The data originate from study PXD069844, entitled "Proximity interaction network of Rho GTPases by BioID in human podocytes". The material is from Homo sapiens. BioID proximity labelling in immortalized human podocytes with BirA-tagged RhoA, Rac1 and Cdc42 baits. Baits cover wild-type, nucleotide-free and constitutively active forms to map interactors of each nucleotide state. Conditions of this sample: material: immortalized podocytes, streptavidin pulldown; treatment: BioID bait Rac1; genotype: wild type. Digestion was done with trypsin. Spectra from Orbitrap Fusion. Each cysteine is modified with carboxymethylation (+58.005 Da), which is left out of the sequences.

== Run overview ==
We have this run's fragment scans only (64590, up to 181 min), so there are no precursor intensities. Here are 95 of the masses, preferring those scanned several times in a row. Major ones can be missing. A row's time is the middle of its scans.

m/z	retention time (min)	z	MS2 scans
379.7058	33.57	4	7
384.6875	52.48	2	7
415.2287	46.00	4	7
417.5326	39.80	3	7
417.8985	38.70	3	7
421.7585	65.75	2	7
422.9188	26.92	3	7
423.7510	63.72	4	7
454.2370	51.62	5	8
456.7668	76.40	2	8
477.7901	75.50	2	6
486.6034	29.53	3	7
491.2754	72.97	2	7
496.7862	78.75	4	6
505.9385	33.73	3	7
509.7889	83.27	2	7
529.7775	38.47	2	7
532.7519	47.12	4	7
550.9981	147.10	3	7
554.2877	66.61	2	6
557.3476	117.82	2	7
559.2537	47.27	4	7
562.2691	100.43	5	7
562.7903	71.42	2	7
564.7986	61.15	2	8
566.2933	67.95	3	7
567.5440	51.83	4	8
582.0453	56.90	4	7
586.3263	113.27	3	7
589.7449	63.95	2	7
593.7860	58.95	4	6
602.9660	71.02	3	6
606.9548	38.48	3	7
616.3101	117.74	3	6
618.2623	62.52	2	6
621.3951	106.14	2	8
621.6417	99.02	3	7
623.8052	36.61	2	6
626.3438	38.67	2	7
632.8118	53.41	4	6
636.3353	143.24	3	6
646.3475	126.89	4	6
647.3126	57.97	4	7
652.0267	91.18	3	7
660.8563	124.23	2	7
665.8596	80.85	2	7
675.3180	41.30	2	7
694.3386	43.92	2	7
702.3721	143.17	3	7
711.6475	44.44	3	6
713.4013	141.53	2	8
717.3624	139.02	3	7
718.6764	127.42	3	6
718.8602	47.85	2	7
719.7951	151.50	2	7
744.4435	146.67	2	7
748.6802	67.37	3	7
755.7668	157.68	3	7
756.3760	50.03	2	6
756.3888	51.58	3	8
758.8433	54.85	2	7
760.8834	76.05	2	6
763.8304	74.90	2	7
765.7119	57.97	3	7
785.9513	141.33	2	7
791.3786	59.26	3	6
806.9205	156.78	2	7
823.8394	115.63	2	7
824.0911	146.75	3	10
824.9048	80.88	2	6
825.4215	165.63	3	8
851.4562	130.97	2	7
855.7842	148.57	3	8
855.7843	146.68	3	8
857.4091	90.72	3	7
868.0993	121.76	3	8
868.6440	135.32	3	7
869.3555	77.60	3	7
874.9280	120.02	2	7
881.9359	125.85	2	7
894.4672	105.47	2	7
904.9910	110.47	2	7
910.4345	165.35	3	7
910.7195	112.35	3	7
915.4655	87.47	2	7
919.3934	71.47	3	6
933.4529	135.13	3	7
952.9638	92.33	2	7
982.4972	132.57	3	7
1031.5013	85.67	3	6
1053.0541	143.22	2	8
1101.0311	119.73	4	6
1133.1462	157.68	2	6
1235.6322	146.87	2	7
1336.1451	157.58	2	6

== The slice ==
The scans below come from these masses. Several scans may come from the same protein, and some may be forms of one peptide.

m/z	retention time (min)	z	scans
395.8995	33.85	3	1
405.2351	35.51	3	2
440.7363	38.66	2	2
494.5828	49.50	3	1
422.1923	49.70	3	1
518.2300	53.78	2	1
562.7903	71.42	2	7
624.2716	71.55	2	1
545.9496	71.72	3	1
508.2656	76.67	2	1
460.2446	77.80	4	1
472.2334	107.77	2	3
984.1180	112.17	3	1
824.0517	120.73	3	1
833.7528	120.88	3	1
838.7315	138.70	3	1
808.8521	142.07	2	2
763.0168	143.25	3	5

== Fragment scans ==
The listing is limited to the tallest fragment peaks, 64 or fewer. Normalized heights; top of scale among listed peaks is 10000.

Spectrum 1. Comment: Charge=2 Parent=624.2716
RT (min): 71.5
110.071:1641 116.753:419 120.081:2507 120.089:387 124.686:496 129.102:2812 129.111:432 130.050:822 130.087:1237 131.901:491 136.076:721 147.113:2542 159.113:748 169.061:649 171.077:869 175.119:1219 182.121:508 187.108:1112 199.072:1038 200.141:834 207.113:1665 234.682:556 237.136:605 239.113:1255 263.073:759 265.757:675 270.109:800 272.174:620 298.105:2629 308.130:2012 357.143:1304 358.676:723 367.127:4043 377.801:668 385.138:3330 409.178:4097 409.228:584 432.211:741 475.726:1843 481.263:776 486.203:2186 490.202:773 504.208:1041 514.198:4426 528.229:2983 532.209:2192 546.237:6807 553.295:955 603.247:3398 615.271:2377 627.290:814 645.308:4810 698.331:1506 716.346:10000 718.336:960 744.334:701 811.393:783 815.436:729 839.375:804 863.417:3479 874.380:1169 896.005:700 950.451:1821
ID: [-17.0265]-QGESFAVHTCK
Certainty: near certain, 99%
Protein: WD repeat-containing protein 20 (WDR20, Q8TBZ3)
Matched peaks: 110.071: imm(H), 120.081: imm(F), 129.102: y1-H2O, 130.087: y1-NH3, 147.113: y1, 169.061: b2, 237.136: int. VH, 239.113: int. HT, 263.073: int. TC, 270.109: a3, 298.105: b3, 308.130: y2, 357.143: a4, 358.676: y6++, 367.127: b4-H2O, 385.138: b4, 409.178: y3, 432.211: y7++, 475.726: y8++, 514.198: b5-H2O, 528.229: y4-H2O, 532.209: b5, 546.237: y4, 603.247: b6, 615.271: precursor-H2O++, 645.308: y5, 698.331: y6-H2O, 716.346: y6, 839.375: b8, 863.417: y7, 950.451: y8

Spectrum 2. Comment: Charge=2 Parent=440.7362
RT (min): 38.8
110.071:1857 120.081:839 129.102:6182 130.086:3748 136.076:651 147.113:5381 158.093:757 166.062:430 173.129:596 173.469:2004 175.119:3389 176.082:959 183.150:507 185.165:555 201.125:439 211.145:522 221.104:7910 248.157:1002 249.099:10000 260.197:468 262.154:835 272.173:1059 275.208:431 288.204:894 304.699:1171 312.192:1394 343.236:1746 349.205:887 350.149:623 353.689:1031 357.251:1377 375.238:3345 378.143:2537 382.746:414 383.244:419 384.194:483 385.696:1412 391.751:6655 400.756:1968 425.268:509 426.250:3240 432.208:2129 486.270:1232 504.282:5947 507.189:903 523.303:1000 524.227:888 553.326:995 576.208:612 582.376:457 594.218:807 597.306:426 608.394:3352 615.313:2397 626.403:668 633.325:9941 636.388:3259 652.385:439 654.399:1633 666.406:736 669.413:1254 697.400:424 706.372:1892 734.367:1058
ID: unidentified

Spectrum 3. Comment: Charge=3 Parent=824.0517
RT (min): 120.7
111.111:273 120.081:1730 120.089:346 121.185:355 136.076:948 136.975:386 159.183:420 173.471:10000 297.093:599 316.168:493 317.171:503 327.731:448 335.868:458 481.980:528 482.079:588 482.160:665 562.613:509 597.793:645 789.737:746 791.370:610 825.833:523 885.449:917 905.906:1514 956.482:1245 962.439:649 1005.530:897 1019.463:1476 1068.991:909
ID: VSFVNLNDQSGN[+0.9840]GDRLCFNVGR
Certainty: very likely, 85%
Protein: WD repeat-containing protein 20 (WDR20, Q8TBZ3)
Matched peaks: 120.081: imm(F), 316.168: b3-H2O, 597.793: y10++, 791.370: y14++, 905.906: y16++, 962.439: y17++, 1019.463: y18++, 1068.991: y19++

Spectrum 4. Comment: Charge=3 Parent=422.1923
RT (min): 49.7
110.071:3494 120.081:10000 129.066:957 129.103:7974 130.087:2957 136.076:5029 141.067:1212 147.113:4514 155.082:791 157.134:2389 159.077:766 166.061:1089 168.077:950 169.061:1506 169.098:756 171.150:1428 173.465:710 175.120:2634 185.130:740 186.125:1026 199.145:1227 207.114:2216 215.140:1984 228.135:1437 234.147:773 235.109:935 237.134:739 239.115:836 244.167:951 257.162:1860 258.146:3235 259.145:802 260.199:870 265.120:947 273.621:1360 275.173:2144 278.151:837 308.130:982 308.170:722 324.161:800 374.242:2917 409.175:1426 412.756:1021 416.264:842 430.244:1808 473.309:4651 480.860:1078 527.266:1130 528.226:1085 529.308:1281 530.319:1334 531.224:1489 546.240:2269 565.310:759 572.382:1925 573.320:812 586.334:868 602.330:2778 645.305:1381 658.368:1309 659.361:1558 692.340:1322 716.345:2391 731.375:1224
Against scan 1, this peptide measures about 17.03 Da heavier. Shared peaks include scan 1's y1, y2, y3, y4, y5 and y6.
ID: QGESFAVHTCK
Certainty: near certain, 99%
Protein: WD repeat-containing protein 20 (WDR20, Q8TBZ3)
Matched peaks: 110.071: imm(H), 120.081: imm(F), 129.103: y1-H2O, 130.087: y1-NH3, 147.113: y1, 168.077: b2-H2O, 169.061: b2-NH3, 273.621: y4++, 308.130: y2, 409.175: y3, 528.226: y4-H2O, 531.224: b5-H2O, 546.240: y4, 645.305: y5, 716.345: y6
Another precursor seems to contribute: GKGASGSFVVVQK, 3+, precursor 421.91. Ions: 186.125: b2, 275.173: y2, 374.242: y3, 473.309: y4, 572.382: y5, 692.340: b8

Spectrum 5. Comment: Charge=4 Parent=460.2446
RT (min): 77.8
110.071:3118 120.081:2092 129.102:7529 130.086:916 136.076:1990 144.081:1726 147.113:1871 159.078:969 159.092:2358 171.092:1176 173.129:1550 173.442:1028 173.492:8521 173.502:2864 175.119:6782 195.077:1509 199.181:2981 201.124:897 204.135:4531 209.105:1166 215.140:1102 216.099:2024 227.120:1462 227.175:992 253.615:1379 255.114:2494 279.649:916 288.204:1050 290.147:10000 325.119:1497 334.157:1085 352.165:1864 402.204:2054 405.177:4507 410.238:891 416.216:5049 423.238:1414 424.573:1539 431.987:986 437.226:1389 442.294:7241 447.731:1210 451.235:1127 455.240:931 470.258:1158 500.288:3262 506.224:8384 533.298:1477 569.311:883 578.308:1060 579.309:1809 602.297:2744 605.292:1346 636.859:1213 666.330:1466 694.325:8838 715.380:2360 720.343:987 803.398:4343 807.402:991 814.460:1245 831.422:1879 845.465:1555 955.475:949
ID: NPFAHVQLKPTVTN[+0.9840]DR
Certainty: near certain, 99%
Protein: BAR/IMD domain-containing adapter protein 2 (BAIAP2, Q9UQB8)
Matched peaks: 110.071: imm(H), 120.081: imm(F), 175.119: y1, 195.077: b2-NH3, 253.615: y4++, 290.147: y2, 402.204: y7++, 405.177: y3, 424.573: y11+++, 455.240: int. FAHV, 470.258: y12+++, 506.224: y4, 578.308: y10-NH3++, 605.292: y5, 666.330: b6, 803.398: y7

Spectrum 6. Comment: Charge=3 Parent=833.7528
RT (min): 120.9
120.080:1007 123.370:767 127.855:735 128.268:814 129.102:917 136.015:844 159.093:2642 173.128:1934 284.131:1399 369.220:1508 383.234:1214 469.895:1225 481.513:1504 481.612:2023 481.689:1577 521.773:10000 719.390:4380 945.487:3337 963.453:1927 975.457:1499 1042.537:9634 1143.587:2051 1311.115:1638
ID: LAECVSVAPVTVETPPEPGATAFR
Certainty: toss-up, 60%
Protein: Docking protein 1 (DOK1, Q99704), if the peptide is right
Matched peaks: 120.080: imm(F), 521.773: y10++, 719.390: y7, 945.487: y9, 1042.537: y10, 1143.587: y11

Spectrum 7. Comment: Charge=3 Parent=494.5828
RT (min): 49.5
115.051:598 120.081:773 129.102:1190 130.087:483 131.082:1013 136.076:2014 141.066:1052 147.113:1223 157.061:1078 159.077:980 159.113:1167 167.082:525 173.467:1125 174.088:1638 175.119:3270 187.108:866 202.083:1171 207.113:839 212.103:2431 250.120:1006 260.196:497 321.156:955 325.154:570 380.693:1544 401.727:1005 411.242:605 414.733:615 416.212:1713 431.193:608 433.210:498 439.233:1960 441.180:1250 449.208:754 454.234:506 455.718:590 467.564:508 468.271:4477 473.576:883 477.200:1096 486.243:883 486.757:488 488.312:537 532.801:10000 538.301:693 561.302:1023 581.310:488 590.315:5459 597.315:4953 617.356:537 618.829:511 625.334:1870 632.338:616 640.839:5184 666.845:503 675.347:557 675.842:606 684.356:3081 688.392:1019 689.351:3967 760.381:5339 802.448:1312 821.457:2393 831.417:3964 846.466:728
ID: NSTDSRPVSVTYR
Certainty: near certain, 99%
Protein: WD repeat-containing protein 20 (WDR20, Q8TBZ3)
Matched peaks: 136.076: imm(Y), 159.113: int. VS-CO, 174.088: a2, 175.119: y1, 187.108: int. VS, 202.083: b2, 321.156: y2-NH3, 439.233: y3, 532.801: y9++, 538.301: y4, 581.310: y10-H2O++, 590.315: y10++, 625.334: y5, 640.839: y11++, 675.347: y12-H2O++, 675.842: y12-NH3++, 684.356: y12++, 821.457: y7

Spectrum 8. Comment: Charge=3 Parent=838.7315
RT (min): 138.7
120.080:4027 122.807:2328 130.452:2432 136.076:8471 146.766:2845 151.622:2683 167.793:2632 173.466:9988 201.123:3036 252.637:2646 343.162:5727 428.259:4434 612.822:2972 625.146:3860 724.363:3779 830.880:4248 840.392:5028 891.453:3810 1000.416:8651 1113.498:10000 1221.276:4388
ID: VENILLNDGGNYVLCDFGSATNK
Certainty: toss-up, 60%
Protein: BMP-2-inducible protein kinase (BMP2K, Q9NSY1), if the peptide is right
Matched peaks: 120.080: imm(F), 136.076: imm(Y), 201.123: a2, 343.162: b3, 724.363: y7, 1000.416: y9, 1113.498: y10

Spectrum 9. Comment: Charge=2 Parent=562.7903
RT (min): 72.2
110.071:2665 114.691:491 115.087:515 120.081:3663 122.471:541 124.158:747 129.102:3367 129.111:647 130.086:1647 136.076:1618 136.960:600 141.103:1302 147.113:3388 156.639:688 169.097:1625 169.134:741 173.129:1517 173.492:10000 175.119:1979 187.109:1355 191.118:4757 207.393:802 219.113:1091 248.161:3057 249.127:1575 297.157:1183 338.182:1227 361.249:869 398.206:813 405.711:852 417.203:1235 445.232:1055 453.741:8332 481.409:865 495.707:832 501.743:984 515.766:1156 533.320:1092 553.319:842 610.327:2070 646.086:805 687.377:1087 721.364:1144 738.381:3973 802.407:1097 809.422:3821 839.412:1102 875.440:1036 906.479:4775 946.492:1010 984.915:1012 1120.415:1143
ID: AFPAQTASGFK
Certainty: near certain, 99%
Protein: BAR/IMD domain-containing adapter protein 2 (BAIAP2, Q9UQB8)
Matched peaks: 120.081: imm(F), 129.102: y1-H2O, 130.086: y1-NH3, 141.103: int. PA-CO, 147.113: y1, 169.097: int. PA, 191.118: a2, 219.113: b2, 297.157: y6-NH3++, 398.206: int. PAQT, 445.232: y9-NH3++, 453.741: y9++, 610.327: y6, 721.364: y7-NH3, 738.381: y7, 809.422: y8, 906.479: y9

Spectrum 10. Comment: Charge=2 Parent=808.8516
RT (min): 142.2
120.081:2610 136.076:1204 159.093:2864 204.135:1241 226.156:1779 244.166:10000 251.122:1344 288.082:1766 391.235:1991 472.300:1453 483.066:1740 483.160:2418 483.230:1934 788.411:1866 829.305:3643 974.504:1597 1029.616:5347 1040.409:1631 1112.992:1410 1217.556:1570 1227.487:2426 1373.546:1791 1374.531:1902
ID: GICTYPYICQDPK
Certainty: toss-up, 60%
Protein: Hydrocephalus-inducing protein homolog (HYDIN, Q4G0P3), if the peptide is right
Matched peaks: 136.076: imm(Y), 226.156: y2-H2O, 244.166: y2, 1373.546: b11

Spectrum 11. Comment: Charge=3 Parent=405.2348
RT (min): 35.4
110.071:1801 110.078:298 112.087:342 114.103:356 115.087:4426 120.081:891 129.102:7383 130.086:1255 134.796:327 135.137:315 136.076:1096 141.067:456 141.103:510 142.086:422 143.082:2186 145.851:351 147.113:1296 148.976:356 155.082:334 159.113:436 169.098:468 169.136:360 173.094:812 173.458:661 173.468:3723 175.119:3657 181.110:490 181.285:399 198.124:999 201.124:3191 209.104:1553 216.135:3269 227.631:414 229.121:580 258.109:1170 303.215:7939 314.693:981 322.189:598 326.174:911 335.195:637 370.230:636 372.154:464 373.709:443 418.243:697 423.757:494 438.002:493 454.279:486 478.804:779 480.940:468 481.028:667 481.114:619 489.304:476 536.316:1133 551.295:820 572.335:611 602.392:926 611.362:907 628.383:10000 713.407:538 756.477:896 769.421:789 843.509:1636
ID: AADLSKPIDKR
Certainty: near certain, 99%
Protein: WD repeat-containing protein 20 (WDR20, Q8TBZ3)
Matched peaks: 112.087: imm(R-NH3), 115.087: a2, 143.082: b2, 175.119: y1, 198.124: int. SK-H2O, 201.124: int. LS, 216.135: int. SK, 229.121: int. DL, 258.109: b3, 303.215: y2, 314.693: y5++, 326.174: int. PID, 370.230: y6-NH3++, 418.243: y3, 478.804: y8++, 536.316: y9++, 611.362: y5-NH3, 628.383: y5, 756.477: y6, 843.509: y7

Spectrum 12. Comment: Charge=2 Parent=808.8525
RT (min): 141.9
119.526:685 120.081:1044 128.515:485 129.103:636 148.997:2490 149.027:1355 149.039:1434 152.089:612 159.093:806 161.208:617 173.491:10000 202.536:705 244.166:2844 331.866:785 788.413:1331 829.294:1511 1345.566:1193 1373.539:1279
ID: GICTYPYICQDPK
Certainty: toss-up, 60%
Protein: Hydrocephalus-inducing protein homolog (HYDIN, Q4G0P3), if the peptide is right
Matched peaks: 129.103: y1-H2O, 244.166: y2, 1373.539: b11

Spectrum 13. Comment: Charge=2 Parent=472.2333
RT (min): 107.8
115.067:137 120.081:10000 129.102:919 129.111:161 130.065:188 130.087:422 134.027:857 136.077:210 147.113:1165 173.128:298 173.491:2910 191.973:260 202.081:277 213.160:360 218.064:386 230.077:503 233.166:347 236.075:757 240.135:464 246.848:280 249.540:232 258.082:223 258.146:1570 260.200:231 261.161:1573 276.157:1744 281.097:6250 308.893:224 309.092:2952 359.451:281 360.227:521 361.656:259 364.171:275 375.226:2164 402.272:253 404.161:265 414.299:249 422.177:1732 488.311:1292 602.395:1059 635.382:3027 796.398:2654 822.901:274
ID: FCFLVEK
Certainty: near certain, 99%
Protein: BAR/IMD domain-containing adapter protein 2 (BAIAP2, Q9UQB8)
Matched peaks: 120.081: imm(F), 129.102: y1-H2O, 130.087: y1-NH3, 147.113: y1, 213.160: int. LV, 233.166: int. FL-CO, 258.146: y2-H2O, 261.161: int. FL, 276.157: y2, 281.097: a2, 309.092: b2, 375.226: y3, 422.177: int. CFL, 488.311: y4, 635.382: y5, 796.398: y6

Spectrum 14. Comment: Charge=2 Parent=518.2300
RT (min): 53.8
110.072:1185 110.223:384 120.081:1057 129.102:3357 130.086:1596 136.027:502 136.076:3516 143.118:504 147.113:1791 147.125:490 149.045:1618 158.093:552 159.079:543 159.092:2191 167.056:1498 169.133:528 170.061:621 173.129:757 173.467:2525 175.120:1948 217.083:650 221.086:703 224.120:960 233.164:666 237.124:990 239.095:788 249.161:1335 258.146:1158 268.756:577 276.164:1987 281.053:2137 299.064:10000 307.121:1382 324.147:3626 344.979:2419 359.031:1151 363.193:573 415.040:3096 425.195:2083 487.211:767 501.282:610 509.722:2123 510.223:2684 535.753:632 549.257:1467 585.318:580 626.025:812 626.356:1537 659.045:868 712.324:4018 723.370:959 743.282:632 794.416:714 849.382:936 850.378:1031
ID: WHYGESEK
Certainty: near certain, 99%
Protein: BAR/IMD domain-containing adapter protein 2 (BAIAP2, Q9UQB8)
Matched peaks: 110.072: imm(H), 129.102: y1-H2O, 130.086: y1-NH3, 136.076: imm(Y), 147.113: y1, 159.092: imm(W), 258.146: y2-H2O, 324.147: b2, 363.193: y3, 425.195: y7++, 487.211: b3, 509.722: precursor-NH3++, 510.223: precursor-NH3++ iso1, 549.257: y5, 712.324: y6, 849.382: y7

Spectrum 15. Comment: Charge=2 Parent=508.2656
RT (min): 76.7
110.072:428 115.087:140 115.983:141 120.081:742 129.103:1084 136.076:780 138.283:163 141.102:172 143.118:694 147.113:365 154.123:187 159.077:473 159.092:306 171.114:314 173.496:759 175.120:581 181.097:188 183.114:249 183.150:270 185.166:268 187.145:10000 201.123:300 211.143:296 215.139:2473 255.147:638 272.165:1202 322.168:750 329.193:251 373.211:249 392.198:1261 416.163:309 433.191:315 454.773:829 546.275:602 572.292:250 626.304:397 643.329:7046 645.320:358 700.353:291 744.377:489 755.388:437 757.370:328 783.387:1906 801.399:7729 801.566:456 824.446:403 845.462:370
ID: TLGTPLCPR
Certainty: near certain, 99%
Protein: WD repeat-containing protein 20 (WDR20, Q8TBZ3)
Matched peaks: 143.118: int. LG-CO, 159.077: int. GT, 171.114: int. LG, 175.120: y1, 187.145: a2, 215.139: b2, 255.147: y2-NH3, 272.165: b3, 322.168: y5++, 373.211: b4, 392.198: y7-H2O++, 416.163: y3-NH3, 433.191: y3, 546.275: y4, 626.304: y5-NH3, 643.329: y5, 744.377: y6, 783.387: y7-H2O, 801.399: y7

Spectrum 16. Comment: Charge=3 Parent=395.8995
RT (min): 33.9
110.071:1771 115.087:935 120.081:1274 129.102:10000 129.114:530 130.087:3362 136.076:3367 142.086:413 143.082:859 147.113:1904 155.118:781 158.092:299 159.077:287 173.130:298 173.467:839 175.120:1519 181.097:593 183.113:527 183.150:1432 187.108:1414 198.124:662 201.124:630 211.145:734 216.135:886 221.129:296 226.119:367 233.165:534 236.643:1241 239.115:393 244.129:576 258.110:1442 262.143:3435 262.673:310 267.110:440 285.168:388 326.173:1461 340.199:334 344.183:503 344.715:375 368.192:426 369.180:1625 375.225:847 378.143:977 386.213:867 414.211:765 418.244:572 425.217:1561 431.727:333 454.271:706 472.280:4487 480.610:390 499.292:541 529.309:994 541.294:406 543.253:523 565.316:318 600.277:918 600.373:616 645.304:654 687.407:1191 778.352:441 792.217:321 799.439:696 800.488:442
ID: KAADLSKPIDK
Certainty: near certain, 99%
Protein: WD repeat-containing protein 20 (WDR20, Q8TBZ3)
Matched peaks: 129.102: y1-H2O, 130.087: y1-NH3, 147.113: y1, 183.113: b2-NH3, 236.643: y4++, 244.129: y2-H2O, 258.110: int. AAD, 262.143: y2, 326.173: int. PID, 368.192: b4-H2O, 369.180: b4-NH3, 375.225: y3, 454.271: y4-H2O, 472.280: y4, 499.292: b5, 600.373: y5, 687.407: y6, 800.488: y7
Another precursor seems to contribute: RQEEGYYSR, 3+, precursor 396.52. Ions: 175.120: y1, 285.168: b2, 414.211: b3, 425.217: y3, 543.253: b4, 600.277: b5, 645.304: y5

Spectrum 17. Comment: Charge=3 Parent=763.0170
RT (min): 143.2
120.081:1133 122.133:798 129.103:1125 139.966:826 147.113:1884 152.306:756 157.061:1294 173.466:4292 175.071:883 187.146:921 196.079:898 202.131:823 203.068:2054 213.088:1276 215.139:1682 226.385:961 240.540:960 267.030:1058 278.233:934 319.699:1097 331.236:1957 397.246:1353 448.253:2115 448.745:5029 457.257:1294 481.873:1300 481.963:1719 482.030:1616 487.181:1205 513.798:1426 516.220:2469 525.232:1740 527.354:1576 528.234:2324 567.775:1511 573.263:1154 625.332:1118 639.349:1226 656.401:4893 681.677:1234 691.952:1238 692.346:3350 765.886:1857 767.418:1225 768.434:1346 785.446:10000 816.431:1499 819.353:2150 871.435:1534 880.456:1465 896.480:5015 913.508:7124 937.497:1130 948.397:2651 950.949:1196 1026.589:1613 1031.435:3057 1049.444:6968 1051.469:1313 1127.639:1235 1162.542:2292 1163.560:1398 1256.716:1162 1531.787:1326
ID: unassigned

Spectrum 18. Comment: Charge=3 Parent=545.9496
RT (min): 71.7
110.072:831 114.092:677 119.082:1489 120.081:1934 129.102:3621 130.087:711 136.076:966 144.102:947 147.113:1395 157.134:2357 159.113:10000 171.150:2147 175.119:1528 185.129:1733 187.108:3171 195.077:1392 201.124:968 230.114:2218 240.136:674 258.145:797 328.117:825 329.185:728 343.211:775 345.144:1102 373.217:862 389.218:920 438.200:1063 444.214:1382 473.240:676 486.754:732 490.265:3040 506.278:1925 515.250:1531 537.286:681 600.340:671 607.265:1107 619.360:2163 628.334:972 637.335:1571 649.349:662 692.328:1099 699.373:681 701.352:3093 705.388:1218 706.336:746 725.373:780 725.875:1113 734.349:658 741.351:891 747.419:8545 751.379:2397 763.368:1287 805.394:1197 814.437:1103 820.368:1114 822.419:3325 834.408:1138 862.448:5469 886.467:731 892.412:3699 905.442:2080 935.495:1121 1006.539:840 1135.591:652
ID: SVADKEAIANFTNQK
Certainty: near certain, 99%
Protein: BMP-2-inducible protein kinase (BMP2K, Q9NSY1)
Matched peaks: 120.081: imm(F), 129.102: y1-H2O, 130.087: y1-NH3, 147.113: y1, 159.113: a2, 187.108: b2, 240.136: b3-H2O, 258.145: b3, 329.185: int. KEA, 389.218: y3, 444.214: int. ADKE, 473.240: y4-NH3, 490.265: y4, 637.335: y5, 701.352: b7, 725.373: y13++, 725.875: y13++ iso1, 734.349: y6-NH3, 751.379: y6, 805.394: y7-NH3, 814.437: b8, 822.419: y7, 935.495: y8, 1006.539: y9, 1135.591: y10

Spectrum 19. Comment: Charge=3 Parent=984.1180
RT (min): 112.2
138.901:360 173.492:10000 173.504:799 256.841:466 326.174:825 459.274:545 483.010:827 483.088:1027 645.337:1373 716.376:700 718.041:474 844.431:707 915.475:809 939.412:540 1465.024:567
ID: IAPCPSQDSLYSDPLDSTSAQAGEGVQR
Certainty: toss-up, 60%
Protein: Docking protein 1 (DOK1, Q99704), if the peptide is right
Matched peaks: 326.174: int. DPL, 459.274: y4, 645.337: y6, 716.376: y7, 844.431: y8, 915.475: y9, 939.412: b9-H2O

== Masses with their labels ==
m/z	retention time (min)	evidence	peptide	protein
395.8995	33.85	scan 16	KAADLSKPIDK	WDR20
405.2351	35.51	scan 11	AADLSKPIDKR	WDR20
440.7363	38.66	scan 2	unlabelled	-
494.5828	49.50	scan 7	NSTDSRPVSVTYR	WDR20
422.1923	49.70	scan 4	QGESFAVHTCK	WDR20
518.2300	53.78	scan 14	WHYGESEK	BAIAP2
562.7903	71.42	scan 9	AFPAQTASGFK	BAIAP2
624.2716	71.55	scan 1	[-17.0265]-QGESFAVHTCK	WDR20
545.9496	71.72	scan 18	SVADKEAIANFTNQK	BMP2K
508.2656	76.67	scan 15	TLGTPLCPR	WDR20
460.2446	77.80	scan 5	NPFAHVQLKPTVTN[+0.9840]DR	BAIAP2
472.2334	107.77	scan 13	FCFLVEK	BAIAP2
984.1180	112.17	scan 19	IAPCPSQDSLYSDPLDSTSAQAGEGVQR (uncertain)	DOK1, if the peptide is right
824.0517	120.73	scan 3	VSFVNLNDQSGN[+0.9840]GDRLCFNVGR	WDR20
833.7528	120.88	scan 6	LAECVSVAPVTVETPPEPGATAFR (uncertain)	DOK1, if the peptide is right
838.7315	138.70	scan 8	VENILLNDGGNYVLCDFGSATNK (uncertain)	BMP2K, if the peptide is right
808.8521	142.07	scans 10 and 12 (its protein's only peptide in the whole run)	GICTYPYICQDPK (uncertain)	HYDIN, if the peptide is right (rests on one peptide)
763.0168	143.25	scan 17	unlabelled	-

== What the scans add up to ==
- Scans 1, 3, 4, 7, 11, 15 and 16: 6 peptides of WD repeat-containing protein 20 (WDR20, Q8TBZ3). These scans cover residues 50-71, 83-94, 195-205, 356-368 and 508-516 of its 569 residues.
- Scans 5, 9, 13 and 14: 4 peptides of BAR/IMD domain-containing adapter protein 2 (BAIAP2, Q9UQB8). These scans cover residues 194-200, 413-420, 477-487 and 513-528 of its 552 residues.